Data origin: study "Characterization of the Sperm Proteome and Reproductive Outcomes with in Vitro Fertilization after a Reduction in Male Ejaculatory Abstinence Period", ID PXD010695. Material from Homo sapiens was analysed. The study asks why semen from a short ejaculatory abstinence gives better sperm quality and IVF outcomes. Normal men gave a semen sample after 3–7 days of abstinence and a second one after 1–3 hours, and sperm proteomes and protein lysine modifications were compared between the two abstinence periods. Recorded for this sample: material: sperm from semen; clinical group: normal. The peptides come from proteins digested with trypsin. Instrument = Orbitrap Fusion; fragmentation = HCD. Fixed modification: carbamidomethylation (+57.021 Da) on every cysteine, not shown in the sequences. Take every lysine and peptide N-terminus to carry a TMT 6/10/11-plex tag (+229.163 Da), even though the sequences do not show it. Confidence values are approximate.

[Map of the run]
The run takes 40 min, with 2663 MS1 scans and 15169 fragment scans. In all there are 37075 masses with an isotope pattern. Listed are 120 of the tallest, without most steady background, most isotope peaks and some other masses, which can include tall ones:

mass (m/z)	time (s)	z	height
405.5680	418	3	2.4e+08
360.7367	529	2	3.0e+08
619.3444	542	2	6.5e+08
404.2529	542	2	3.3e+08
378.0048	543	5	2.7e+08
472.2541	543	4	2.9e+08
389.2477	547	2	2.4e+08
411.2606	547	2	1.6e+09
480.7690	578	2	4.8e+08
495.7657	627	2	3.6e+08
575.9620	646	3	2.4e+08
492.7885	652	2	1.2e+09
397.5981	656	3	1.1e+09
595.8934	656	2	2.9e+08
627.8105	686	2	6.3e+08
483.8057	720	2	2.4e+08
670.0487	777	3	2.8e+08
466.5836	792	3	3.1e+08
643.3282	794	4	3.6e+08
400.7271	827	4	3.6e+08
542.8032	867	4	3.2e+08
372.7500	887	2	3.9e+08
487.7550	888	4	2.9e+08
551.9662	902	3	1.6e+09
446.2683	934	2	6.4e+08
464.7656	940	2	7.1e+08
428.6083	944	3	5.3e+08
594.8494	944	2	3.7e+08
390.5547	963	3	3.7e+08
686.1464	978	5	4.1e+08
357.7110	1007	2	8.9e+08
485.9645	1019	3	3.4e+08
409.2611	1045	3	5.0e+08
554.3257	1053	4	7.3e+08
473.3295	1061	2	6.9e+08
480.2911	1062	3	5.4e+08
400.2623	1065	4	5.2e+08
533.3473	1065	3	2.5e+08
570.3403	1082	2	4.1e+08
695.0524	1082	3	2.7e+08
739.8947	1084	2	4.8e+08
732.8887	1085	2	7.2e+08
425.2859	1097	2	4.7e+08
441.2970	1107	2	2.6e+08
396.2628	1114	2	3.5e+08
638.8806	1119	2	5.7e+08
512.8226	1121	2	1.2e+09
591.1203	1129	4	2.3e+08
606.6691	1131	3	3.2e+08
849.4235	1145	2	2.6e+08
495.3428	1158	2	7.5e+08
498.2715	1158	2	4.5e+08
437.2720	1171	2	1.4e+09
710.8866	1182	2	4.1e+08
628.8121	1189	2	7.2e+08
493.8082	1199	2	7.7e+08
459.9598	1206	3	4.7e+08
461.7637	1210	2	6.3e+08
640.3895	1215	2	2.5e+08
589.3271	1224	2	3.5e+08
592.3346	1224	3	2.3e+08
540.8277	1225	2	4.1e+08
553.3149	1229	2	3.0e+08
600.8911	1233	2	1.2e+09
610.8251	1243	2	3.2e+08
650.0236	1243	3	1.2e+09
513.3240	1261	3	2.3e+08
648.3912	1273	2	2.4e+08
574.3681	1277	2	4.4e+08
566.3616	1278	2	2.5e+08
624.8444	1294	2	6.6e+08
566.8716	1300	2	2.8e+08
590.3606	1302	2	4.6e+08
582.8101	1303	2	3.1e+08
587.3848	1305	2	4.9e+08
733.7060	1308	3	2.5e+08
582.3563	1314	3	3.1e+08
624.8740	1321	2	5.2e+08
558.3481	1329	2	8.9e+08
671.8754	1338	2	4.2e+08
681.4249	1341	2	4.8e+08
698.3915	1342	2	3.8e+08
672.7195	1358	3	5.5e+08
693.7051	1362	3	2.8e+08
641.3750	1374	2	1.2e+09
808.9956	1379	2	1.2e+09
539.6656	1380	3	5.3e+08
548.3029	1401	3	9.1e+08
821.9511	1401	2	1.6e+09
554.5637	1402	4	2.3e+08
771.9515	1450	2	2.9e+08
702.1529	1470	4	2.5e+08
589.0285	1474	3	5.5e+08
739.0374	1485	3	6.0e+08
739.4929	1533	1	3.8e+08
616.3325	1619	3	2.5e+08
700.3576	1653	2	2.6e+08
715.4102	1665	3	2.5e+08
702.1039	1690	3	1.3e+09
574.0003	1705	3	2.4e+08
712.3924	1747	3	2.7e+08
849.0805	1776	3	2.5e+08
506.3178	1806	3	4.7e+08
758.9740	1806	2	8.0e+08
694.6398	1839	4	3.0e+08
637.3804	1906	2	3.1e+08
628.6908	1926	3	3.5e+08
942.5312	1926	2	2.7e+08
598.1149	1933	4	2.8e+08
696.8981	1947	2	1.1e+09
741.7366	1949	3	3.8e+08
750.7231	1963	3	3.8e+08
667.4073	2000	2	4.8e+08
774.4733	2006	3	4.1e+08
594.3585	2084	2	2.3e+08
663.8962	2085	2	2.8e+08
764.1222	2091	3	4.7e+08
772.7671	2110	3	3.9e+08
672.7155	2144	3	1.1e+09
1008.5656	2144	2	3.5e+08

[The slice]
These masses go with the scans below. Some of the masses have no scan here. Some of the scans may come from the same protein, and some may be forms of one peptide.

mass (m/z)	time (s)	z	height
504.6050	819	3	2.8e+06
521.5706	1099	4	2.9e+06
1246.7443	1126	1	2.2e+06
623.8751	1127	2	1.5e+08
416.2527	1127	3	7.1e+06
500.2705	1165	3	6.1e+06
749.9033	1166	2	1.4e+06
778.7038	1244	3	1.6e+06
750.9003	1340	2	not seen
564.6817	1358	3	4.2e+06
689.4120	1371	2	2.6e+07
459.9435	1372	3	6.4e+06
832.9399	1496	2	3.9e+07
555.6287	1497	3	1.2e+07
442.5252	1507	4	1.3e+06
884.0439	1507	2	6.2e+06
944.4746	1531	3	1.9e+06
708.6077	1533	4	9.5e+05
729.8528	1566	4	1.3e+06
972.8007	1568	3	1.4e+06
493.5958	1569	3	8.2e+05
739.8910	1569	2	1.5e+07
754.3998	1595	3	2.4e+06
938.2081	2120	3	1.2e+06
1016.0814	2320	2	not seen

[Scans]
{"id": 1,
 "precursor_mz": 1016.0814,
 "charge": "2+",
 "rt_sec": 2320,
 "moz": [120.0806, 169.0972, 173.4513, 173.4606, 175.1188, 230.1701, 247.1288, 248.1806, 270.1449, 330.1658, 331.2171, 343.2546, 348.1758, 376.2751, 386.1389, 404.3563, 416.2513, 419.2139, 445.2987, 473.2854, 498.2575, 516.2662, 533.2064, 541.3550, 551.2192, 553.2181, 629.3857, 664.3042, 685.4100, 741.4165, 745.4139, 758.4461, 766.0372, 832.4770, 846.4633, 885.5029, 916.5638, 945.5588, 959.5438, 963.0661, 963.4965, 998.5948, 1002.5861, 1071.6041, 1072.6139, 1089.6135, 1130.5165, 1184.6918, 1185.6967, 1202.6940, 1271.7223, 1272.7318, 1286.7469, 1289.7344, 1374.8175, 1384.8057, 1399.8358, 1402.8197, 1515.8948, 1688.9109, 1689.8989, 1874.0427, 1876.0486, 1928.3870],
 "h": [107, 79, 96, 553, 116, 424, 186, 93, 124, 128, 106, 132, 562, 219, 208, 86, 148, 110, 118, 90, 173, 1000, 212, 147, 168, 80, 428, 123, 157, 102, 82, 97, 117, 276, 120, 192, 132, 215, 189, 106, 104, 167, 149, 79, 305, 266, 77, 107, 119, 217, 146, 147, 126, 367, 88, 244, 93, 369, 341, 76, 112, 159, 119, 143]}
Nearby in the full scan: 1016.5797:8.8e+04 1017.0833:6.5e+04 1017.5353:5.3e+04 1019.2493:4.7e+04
Ranking:
1. LCELTIPLAIENFLR [very likely, 90%]
Assignments:
175.1188,y1
1072.6139,y9
1185.6967,y10
1286.7469,y11
1399.8358,y12
1688.9109,y14
343.2546,b1
745.4139,b4
846.4633,b5
959.5438,b6
120.0806,Imm-F
230.1701,intact tag

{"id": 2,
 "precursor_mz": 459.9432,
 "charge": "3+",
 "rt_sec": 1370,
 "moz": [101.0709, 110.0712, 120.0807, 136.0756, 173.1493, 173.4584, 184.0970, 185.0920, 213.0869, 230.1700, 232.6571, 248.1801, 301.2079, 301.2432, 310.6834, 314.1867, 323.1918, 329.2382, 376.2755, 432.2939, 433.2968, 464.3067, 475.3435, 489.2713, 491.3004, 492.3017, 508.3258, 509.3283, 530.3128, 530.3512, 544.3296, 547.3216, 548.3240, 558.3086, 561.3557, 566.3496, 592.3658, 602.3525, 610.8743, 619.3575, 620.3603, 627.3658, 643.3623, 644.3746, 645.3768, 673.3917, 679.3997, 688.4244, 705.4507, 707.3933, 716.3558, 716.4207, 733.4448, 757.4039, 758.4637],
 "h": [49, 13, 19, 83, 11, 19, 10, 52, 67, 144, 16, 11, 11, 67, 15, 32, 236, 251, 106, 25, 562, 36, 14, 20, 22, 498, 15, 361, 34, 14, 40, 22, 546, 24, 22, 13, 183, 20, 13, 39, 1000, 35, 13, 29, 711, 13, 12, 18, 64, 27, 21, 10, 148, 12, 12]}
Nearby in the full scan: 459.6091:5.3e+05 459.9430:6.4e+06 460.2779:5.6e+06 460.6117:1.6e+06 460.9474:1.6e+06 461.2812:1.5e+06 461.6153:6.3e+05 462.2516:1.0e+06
Ranking:
1. VYQLPDGK [near certain, 99%]
Assignments:
376.2755,y1
433.2968,y2
548.3240,y3
645.3768,y4
323.1918,y4^2+
758.4637,y5
329.2382,b1
492.3017,b2
620.3603,b3
733.4448,b4
530.3128,y3-H2O
627.3658,y4-H2O
314.1867,y4-H2O^2+
602.3525,b3-H2O
716.4207,b4-NH3
301.2432,a1
464.3067,a2
592.3658,a3
705.4507,a4
185.0920,int(PD-CO)
213.0869,int(PD)
101.0709,Imm-Q
136.0756,Imm-Y
230.1700,intact tag

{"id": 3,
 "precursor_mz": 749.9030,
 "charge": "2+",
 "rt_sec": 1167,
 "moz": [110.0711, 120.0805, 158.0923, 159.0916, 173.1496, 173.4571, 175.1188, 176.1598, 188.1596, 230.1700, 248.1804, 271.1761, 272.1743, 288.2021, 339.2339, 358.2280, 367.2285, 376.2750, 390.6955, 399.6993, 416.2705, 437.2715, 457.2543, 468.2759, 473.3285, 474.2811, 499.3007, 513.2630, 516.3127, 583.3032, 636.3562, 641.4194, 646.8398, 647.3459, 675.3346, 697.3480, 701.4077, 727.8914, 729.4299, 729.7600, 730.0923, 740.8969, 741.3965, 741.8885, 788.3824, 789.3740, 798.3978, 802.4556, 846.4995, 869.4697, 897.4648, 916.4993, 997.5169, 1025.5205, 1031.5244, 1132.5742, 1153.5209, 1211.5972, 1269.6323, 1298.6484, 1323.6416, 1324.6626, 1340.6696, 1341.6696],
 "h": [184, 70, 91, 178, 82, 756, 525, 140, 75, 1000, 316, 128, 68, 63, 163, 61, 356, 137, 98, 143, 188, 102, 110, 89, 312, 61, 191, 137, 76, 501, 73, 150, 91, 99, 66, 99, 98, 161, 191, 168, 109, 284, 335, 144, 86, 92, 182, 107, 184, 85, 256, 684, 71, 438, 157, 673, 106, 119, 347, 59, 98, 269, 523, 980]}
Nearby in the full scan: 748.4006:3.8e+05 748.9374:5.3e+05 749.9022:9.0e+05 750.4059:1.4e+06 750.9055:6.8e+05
Ranking:
1. HTDNTVQWLR [near certain, 99%]
Assignments:
175.1188,y1
288.2021,y2
474.2811,y3
701.4077,y5
802.4556,y6
916.4993,y7
1031.5244,y8
1132.5742,y9
367.2285,b1
468.2759,b2
583.3032,b3
697.3480,b4
798.3978,b5
399.6993,b5^2+
897.4648,b6
1025.5205,b7
513.2630,b7^2+
1211.5972,b8
158.0923,y1-NH3
271.1761,y2-NH3
457.2543,y3-NH3
390.6955,b5-H2O^2+
339.2339,a1
869.4697,a6
740.8969,parent-H2O^2+
110.0711,Imm-H
159.0916,Imm-W
230.1700,intact tag
741.3965,parent-H2O^2+ isotope

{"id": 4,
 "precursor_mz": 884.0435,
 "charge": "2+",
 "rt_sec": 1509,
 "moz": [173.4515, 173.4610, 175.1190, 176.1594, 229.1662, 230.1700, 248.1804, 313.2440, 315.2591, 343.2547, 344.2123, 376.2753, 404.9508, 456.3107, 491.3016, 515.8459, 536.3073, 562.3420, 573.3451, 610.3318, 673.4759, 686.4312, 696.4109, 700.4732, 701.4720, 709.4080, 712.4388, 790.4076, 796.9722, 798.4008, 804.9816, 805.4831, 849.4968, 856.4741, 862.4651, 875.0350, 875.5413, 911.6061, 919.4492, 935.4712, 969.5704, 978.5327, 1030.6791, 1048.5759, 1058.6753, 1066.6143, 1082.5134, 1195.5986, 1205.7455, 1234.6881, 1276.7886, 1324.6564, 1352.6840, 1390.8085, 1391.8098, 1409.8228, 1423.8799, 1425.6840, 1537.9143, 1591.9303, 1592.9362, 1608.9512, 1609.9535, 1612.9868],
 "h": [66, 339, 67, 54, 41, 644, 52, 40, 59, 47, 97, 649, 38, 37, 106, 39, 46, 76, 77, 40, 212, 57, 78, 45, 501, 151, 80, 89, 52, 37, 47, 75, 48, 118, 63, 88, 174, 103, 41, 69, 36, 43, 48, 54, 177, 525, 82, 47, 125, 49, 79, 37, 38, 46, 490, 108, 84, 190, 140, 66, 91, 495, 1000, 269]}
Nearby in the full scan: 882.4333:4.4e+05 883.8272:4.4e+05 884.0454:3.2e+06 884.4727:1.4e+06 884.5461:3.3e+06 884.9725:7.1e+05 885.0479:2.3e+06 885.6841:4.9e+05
Ranking:
1. NKPLFFADK [near certain, 99%]
Assignments:
376.2753,y1
491.3016,y2
562.3420,y3
709.4080,y4
856.4741,y5
969.5704,y6
1066.6143,y7
1423.8799,y8
712.4388,y8^2+
344.2123,b1
701.4720,b2
911.6061,b4
456.3107,b4^2+
1058.6753,b5
1205.7455,b6
1276.7886,b7
1391.8098,b8
696.4109,b8^2+
673.4759,a2
1030.6791,a5
875.0350,parent-H2O^2+
875.5413,parent-NH3^2+
230.1700,intact tag
Probable co-eluting peptide: ITEIYEGTSEIQR [z=2] - y1 175.1190, b3 573.3451, b4 686.4312, y7 790.4076, b5 849.4968, y8 919.4492, b6 978.5327, y9 1082.5134, y10 1195.5986, b10 1352.6840, y12 1425.6840

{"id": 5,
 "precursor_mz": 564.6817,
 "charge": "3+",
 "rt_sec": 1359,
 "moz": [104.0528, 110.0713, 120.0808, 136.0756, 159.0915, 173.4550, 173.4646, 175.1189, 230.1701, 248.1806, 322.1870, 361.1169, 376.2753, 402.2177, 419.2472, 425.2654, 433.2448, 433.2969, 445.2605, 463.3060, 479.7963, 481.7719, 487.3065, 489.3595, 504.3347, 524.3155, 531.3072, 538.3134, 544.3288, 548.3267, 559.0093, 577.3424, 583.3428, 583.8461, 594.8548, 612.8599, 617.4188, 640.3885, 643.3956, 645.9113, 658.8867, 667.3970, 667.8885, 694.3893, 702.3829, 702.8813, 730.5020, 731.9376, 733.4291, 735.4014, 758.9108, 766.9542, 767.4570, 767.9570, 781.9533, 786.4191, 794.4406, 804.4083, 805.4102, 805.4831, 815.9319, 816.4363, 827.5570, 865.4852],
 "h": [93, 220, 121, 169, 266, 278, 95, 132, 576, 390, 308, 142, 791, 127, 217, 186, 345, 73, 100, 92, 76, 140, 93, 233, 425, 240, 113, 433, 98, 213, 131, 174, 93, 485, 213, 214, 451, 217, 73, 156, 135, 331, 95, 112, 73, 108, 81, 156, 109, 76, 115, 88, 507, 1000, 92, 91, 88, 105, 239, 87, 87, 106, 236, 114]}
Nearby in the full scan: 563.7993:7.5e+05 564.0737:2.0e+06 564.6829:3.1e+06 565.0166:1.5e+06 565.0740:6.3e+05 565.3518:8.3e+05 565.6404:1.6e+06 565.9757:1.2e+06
Ranking: unknown

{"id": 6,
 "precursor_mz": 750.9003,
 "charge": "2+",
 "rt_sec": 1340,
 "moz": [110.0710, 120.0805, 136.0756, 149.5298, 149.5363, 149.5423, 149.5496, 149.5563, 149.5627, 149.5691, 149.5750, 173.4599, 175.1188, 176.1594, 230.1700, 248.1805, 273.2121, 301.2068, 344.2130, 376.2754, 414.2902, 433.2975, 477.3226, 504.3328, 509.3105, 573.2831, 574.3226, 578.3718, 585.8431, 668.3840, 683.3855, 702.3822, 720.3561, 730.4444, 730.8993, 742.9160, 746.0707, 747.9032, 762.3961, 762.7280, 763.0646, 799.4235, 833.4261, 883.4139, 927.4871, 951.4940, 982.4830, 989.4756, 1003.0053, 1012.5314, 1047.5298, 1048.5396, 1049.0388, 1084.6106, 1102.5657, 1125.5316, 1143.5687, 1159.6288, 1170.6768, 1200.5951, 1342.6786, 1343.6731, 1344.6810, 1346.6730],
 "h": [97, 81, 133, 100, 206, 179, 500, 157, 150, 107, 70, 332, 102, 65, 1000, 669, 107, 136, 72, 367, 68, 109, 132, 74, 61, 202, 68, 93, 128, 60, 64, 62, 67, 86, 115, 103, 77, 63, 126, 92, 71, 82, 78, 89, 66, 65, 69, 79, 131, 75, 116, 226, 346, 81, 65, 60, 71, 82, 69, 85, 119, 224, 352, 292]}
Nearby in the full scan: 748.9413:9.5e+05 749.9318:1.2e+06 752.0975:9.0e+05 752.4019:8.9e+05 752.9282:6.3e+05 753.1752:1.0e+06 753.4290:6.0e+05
Ranking:
1. ALCQMYEK [very likely, 90%]
Assignments:
376.2754,y1
668.3840,y3
799.4235,y4
927.4871,y5
1200.5951,y7
301.2068,b1
414.2902,b2
574.3226,b3
702.3822,b4
833.4261,b5
1125.5316,b7
273.2121,a1
136.0756,Imm-Y
230.1700,intact tag

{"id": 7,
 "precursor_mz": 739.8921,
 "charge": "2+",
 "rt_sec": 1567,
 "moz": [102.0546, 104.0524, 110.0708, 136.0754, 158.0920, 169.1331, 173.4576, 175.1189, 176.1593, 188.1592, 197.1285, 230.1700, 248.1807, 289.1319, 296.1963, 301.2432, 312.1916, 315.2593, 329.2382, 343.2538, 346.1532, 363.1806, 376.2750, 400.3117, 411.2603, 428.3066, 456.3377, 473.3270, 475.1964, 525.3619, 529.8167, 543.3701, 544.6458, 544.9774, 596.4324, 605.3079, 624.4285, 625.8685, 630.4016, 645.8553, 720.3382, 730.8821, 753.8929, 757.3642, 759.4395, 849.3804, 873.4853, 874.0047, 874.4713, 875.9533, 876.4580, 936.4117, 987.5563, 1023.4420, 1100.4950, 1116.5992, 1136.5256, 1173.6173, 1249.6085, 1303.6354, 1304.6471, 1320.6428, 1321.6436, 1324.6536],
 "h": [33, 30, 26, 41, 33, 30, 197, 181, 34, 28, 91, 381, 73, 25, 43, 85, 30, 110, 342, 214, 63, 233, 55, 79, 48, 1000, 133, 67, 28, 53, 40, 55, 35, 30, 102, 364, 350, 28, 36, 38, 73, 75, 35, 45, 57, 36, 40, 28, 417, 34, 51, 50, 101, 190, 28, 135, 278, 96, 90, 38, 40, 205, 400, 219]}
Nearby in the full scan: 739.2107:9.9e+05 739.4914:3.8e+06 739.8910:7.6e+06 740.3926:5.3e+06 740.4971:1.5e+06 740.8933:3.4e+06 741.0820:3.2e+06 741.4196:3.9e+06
Ranking:
1. LLSSEDIEGMR [near certain, 99%]
Assignments:
175.1189,y1
363.1806,y3
605.3079,y5
720.3382,y6
849.3804,y7
936.4117,y8
1023.4420,y9
1136.5256,y10
343.2538,b1
456.3377,b2
543.3701,b3
630.4016,b4
759.4395,b5
874.4713,b6
987.5563,b7
1116.5992,b8
1173.6173,b9
158.0920,y1-NH3
289.1319,y2-NH3
346.1532,y3-NH3
475.1964,y4-NH3
525.3619,b3-H2O
315.2593,a1
730.8821,parent-H2O^2+
102.0546,Imm-E
104.0524,Imm-M
230.1700,intact tag

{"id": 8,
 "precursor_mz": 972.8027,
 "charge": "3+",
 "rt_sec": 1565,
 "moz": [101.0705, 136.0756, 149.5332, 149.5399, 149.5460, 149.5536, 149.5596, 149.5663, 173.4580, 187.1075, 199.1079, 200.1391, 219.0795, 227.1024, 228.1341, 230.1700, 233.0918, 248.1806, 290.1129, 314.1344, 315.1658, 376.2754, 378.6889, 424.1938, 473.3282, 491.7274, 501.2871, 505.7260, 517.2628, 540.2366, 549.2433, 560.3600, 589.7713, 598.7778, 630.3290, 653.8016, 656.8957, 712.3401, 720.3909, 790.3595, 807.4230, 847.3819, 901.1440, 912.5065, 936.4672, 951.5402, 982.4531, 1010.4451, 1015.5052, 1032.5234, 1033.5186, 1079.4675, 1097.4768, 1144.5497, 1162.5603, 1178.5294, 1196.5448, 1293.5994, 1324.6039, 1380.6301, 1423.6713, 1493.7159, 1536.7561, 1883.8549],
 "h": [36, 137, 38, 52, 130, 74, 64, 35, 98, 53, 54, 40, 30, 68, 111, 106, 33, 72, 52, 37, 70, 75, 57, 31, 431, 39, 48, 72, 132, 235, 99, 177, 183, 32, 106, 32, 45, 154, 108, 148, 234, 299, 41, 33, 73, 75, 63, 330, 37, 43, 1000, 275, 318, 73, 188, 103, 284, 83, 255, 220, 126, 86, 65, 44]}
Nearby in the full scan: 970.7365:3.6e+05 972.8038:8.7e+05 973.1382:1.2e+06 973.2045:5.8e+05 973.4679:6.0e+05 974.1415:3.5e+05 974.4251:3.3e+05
Ranking:
1. AAEECGYSVQVISMEPESCSPK [near certain, 99%]
Assignments:
376.2754,y1
473.3282,y2
560.3600,y3
720.3909,y4
807.4230,y5
936.4672,y6
1033.5186,y7
517.2628,y7^2+
1162.5603,y8
1293.5994,y9
1380.6301,y10
1493.7159,y11
501.2871,b3
630.3290,b4
790.3595,b5
847.3819,b6
1010.4451,b7
1097.4768,b8
1196.5448,b9
1324.6039,b10
1423.6713,b11
1536.7561,b12
1883.8549,b15
1015.5052,y7-H2O
1144.5497,y8-H2O
1079.4675,b8-H2O
1178.5294,b9-H2O
982.4531,a7
187.1075,int(SV)
199.1079,int(EP-CO)
200.1391,int(VQ-CO)
219.0795,int(SM)
227.1024,int(EP)
228.1341,int(VQ)
314.1344,int(PES)
315.1658,int(SVQ)
101.0705,Imm-Q
136.0756,Imm-Y
230.1700,intact tag

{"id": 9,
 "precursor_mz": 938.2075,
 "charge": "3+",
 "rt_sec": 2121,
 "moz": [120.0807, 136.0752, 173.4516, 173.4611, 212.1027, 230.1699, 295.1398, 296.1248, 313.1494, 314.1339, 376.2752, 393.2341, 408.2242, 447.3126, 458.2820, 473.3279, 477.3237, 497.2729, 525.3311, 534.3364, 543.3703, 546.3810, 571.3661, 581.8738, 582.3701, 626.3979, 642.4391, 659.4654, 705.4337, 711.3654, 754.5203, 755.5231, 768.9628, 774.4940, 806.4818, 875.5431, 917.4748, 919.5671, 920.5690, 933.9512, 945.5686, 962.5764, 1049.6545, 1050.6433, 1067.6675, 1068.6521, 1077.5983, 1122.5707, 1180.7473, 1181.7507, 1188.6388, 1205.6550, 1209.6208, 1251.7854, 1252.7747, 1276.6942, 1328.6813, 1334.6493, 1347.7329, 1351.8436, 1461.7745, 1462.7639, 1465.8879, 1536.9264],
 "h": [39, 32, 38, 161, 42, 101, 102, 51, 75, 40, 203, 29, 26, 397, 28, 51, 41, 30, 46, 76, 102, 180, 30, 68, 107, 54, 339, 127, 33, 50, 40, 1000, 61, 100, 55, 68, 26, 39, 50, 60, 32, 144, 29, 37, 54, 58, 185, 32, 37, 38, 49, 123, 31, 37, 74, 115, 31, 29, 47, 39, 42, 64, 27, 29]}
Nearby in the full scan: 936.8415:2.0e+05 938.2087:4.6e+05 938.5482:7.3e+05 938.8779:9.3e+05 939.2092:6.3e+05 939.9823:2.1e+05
Ranking:
1. SLLVIPNTLAVN(+0.98)AAQDSTDLVAK [likely, 75%]
2. something unlisted [long shot, 25%]
Assignments:
376.2752,y1
447.3126,y2
546.3810,y3
659.4654,y4
774.4940,y5
875.5431,y6
962.5764,y7
1077.5983,y8
1205.6550,y9
1276.6942,y10
1347.7329,y11
1462.7639,y12
543.3703,b3
642.4391,b4
755.5231,b5
1067.6675,b8
1180.7473,b9
1251.7854,b10
1465.8879,b12
1536.9264,b13
1188.6388,y9-NH3
1049.6545,b8-H2O
1050.6433,b8-NH3
212.1027,int(PN)
295.1398,int(PNT-H2O)
313.1494,int(PNT)
497.2729,int(PNTLA)
230.1699,intact tag
1181.7507,b9 isotope

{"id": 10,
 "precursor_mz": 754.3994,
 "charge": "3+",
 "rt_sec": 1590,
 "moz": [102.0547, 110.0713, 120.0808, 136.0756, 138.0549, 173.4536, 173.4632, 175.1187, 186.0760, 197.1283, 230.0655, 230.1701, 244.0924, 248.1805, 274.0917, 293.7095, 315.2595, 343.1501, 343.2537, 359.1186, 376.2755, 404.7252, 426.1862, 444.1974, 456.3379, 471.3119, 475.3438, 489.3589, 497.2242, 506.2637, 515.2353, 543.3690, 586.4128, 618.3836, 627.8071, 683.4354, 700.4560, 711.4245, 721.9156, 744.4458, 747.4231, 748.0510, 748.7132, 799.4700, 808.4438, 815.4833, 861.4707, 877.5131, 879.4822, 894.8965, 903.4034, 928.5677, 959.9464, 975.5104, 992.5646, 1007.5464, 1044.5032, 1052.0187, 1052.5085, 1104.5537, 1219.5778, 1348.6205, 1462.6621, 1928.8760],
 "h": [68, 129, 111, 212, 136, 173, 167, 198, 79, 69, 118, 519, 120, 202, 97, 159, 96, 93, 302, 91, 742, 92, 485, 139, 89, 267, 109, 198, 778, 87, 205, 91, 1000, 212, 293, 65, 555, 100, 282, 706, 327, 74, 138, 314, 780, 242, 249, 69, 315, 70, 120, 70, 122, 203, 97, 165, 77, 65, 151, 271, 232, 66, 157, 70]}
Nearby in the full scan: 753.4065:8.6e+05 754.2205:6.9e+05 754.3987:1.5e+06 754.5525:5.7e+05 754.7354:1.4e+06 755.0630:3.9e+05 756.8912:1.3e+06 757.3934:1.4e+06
Ranking:
1. IQFENNEDQDVNPLK [near certain, 99%]
Assignments:
376.2755,y1
489.3589,y2
586.4128,y3
293.7095,y3^2+
700.4560,y4
343.2537,b1
471.3119,b2
618.3836,b3
747.4231,b4
861.4707,b5
975.5104,b6
1104.5537,b7
1219.5778,b8
1462.6621,b10
315.2595,a1
359.1186,int(NED)
102.0547,Imm-E
120.0808,Imm-F
230.1701,intact tag

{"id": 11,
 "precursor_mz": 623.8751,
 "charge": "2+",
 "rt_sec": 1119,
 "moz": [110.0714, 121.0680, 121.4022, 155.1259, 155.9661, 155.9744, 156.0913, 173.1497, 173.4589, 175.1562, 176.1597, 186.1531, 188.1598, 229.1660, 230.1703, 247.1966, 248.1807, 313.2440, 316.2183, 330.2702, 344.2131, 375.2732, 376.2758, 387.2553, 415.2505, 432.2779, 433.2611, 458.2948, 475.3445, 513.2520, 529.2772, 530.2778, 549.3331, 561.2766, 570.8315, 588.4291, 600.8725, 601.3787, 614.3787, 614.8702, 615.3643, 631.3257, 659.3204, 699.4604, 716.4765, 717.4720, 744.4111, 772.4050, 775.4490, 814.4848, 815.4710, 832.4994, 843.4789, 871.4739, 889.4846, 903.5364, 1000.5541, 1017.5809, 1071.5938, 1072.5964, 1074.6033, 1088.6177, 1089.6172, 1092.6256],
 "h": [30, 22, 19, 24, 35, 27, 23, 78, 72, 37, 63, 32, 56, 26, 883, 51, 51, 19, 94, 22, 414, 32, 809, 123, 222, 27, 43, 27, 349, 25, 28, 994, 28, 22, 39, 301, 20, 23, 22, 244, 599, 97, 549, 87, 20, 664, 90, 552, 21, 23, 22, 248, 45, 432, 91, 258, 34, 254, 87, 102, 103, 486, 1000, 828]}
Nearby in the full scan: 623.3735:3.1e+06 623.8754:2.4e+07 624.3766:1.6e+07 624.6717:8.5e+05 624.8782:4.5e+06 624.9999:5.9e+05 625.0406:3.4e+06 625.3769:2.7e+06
Ranking:
1. NADELVK [near certain, 99%]
Assignments:
376.2758,y1
475.3445,y2
588.4291,y3
717.4720,y4
832.4994,y5
903.5364,y6
344.2131,b1
415.2505,b2
530.2778,b3
659.3204,b4
772.4050,b5
871.4739,b6
699.4604,y4-H2O
814.4848,y5-H2O
815.4710,y5-NH3
513.2520,b3-NH3
316.2183,a1
387.2553,a2
631.3257,a4
744.4111,a5
843.4789,a6
614.8702,parent-H2O^2+
615.3643,parent-NH3^2+
230.1703,intact tag

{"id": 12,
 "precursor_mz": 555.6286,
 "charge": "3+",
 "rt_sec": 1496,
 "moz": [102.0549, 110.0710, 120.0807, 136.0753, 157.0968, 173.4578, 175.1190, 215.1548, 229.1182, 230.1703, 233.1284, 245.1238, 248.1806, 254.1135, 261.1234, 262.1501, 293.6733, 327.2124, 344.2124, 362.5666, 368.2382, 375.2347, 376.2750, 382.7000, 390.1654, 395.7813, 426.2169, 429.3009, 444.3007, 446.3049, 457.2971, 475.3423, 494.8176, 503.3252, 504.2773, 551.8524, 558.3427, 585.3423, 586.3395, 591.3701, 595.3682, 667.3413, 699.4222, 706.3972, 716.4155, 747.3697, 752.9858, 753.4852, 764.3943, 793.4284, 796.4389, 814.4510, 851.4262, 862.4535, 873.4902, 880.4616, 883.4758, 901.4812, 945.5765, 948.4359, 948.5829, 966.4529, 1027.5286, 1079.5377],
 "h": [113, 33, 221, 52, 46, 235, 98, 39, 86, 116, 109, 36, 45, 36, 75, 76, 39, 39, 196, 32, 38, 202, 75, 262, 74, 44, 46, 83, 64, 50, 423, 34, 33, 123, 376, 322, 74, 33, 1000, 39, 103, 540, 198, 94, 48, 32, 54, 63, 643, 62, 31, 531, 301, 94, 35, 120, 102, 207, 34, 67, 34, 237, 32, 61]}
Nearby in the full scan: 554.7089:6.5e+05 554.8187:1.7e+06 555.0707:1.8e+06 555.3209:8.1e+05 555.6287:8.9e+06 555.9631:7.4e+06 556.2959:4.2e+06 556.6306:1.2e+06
Ranking:
1. NIEIDSPYEISR [near certain, 99%]
Assignments:
175.1190,y1
262.1501,y2
375.2347,y3
504.2773,y4
667.3413,y5
764.3943,y6
382.7000,y6^2+
851.4262,y7
426.2169,y7^2+
966.4529,y8
1079.5377,y9
344.2124,b1
457.2971,b2
586.3395,b3
699.4222,b4
814.4510,b5
901.4812,b6
245.1238,y2-NH3
747.3697,y6-NH3
948.4359,y8-H2O
796.4389,b5-H2O
883.4758,b6-H2O
429.3009,a2
558.3427,a3
873.4902,a6
229.1182,int(ID)
233.1284,int(PY-CO)
261.1234,int(PY)
390.1654,int(PYE)
102.0549,Imm-E
136.0753,Imm-Y
230.1703,intact tag

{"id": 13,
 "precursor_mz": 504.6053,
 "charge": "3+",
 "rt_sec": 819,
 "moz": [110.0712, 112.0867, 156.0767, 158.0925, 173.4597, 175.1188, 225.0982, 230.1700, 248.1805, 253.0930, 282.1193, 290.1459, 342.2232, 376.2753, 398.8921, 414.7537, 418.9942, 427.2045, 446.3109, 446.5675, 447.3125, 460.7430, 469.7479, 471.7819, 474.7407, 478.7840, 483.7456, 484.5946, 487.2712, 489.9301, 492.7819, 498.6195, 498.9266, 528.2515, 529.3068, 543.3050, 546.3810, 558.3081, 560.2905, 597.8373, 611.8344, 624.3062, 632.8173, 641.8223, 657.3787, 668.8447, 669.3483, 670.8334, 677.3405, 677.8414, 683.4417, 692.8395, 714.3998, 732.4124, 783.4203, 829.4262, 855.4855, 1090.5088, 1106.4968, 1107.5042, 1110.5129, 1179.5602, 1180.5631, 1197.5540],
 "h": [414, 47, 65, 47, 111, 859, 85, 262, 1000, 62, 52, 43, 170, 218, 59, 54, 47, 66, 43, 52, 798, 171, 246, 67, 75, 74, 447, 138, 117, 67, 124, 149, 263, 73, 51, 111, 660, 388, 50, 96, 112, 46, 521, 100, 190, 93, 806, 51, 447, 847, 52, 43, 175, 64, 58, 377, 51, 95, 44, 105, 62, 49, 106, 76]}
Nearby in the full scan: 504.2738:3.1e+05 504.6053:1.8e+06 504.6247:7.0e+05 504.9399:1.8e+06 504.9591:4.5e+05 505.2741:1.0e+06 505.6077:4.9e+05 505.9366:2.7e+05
Ranking: no reliable match

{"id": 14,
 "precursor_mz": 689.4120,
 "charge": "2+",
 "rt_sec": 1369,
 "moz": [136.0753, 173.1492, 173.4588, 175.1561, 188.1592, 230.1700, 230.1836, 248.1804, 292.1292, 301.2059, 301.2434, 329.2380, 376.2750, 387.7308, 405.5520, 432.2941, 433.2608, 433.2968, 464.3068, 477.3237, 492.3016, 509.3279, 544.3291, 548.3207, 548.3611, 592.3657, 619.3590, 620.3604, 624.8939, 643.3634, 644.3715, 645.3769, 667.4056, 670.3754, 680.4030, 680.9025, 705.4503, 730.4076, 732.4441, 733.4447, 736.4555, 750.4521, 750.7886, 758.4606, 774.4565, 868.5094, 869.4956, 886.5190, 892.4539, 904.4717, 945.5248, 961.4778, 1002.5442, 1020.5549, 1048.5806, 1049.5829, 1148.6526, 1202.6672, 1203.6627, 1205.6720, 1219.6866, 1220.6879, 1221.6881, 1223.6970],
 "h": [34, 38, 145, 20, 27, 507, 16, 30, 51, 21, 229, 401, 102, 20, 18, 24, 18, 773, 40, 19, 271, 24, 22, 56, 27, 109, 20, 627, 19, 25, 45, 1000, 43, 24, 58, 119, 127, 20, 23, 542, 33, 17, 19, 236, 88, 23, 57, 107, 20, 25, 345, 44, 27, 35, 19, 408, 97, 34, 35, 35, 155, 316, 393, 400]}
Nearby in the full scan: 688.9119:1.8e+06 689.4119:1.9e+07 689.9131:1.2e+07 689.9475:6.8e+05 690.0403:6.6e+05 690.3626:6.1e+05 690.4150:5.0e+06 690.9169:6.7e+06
The same neutral mass as scan 2, in a different charge state and at about the same time. Recurring here: that scan's b2, b3, b4, y1, y2, y3, y4 and y5.
Ranking:
1. VYQLPDGK [near certain, 99%]
Assignments:
376.2750,y1
433.2968,y2
548.3207,y3
645.3769,y4
758.4606,y5
886.5190,y6
1049.5829,y7
329.2380,b1
492.3016,b2
620.3604,b3
733.4447,b4
945.5248,b6
1002.5442,b7
868.5094,y6-H2O
869.4956,y6-NH3
301.2434,a1
464.3068,a2
592.3657,a3
705.4503,a4
680.4030,parent-H2O^2+
680.9025,parent-NH3^2+
292.1292,int(YQ)
136.0753,Imm-Y
230.1700,intact tag

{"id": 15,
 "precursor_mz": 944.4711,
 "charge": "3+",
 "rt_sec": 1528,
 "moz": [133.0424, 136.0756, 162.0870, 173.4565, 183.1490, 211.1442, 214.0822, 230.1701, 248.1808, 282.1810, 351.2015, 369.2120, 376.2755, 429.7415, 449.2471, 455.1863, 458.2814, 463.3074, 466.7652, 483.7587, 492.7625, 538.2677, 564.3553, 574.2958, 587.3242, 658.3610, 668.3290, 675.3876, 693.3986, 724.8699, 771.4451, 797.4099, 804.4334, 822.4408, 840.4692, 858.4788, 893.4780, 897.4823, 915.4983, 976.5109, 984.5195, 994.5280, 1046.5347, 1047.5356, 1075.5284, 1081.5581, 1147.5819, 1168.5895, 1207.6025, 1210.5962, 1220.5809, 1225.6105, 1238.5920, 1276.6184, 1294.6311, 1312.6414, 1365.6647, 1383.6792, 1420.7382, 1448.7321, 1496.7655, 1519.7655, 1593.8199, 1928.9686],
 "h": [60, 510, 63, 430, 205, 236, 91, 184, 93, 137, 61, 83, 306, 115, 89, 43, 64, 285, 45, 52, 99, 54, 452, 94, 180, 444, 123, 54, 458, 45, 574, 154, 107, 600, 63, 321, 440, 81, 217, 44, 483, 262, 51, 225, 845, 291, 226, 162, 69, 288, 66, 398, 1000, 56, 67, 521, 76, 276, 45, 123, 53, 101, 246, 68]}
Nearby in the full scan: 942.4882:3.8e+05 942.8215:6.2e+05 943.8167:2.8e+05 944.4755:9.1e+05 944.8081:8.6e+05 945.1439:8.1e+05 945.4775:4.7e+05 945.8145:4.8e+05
Ranking:
1. EVEALSGCYPLASGSSTAEETSK [near certain, 99%]
Assignments:
376.2755,y1
463.3074,y2
564.3553,y3
693.3986,y4
822.4408,y5
893.4780,y6
994.5280,y7
1081.5581,y8
1168.5895,y9
1225.6105,y10
1312.6414,y11
1383.6792,y12
1496.7655,y13
1593.8199,y14
797.4099,y14^2+
458.2814,b2
587.3242,b3
658.3610,b4
771.4451,b5
858.4788,b6
915.4983,b7
1075.5284,b8
1238.5920,b9
1448.7321,b11
1519.7655,b12
675.3876,y4-H2O
804.4334,y5-H2O
976.5109,y7-H2O
1207.6025,y10-H2O
1294.6311,y11-H2O
1365.6647,y12-H2O
840.4692,b6-H2O
897.4823,b7-H2O
1220.5809,b9-H2O
1047.5356,a8
1210.5962,a9
1420.7382,a11
183.1490,int(PL-CO)
211.1442,int(PL)
282.1810,int(PLA)
369.2120,int(PLAS)
133.0424,Imm-C(cam)
136.0756,Imm-Y
230.1701,intact tag

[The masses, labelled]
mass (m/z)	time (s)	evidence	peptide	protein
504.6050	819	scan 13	unknown	-
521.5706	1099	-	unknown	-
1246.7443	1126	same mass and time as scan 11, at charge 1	NADELVK	TCP1
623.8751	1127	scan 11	NADELVK	TCP1
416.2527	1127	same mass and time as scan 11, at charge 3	NADELVK	TCP1
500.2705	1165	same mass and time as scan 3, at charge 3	HTDNTVQWLR	IQGAP2
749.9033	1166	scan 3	HTDNTVQWLR	IQGAP2
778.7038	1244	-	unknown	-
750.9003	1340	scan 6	ALCQMYEK	TBC1D21
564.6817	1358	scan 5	unknown	-
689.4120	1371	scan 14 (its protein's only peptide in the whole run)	VYQLPDGK	ACTRT3 (rests on one peptide)
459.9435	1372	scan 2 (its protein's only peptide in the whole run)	VYQLPDGK	ACTRT3 (rests on one peptide)
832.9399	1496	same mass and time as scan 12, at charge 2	NIEIDSPYEISR	RPN1
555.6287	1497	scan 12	NIEIDSPYEISR	RPN1
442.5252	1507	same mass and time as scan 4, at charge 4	NKPLFFADK	ANXA6
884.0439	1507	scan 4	NKPLFFADK	ANXA6
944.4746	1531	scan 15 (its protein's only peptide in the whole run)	EVEALSGCYPLASGSSTAEETSK	SPEM1 (rests on one peptide)
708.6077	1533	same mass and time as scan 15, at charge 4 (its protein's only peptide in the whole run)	EVEALSGCYPLASGSSTAEETSK	SPEM1 (rests on one peptide)
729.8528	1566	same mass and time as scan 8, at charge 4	AAEECGYSVQVISMEPESCSPK	GSTCD
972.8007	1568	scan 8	AAEECGYSVQVISMEPESCSPK	GSTCD
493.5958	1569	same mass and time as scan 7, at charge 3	LLSSEDIEGMR	METAP1
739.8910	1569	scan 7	LLSSEDIEGMR	METAP1
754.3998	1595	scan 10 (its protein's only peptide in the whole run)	IQFENNEDQDVNPLK	ELP1 (rests on one peptide)
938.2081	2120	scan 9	SLLVIPNTLAVN(+0.98)AAQDSTDLVAK (uncertain)	TCP1, if the peptide is right
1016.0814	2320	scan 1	LCELTIPLAIENFLR	GSTCD

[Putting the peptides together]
- Scans 1 and 8: 2 peptides of Glutathione S-transferase C-terminal domain-containing protein (GSTCD, Q8NEC7). These scans cover residues 149-163 and 603-624 of its 633 residues.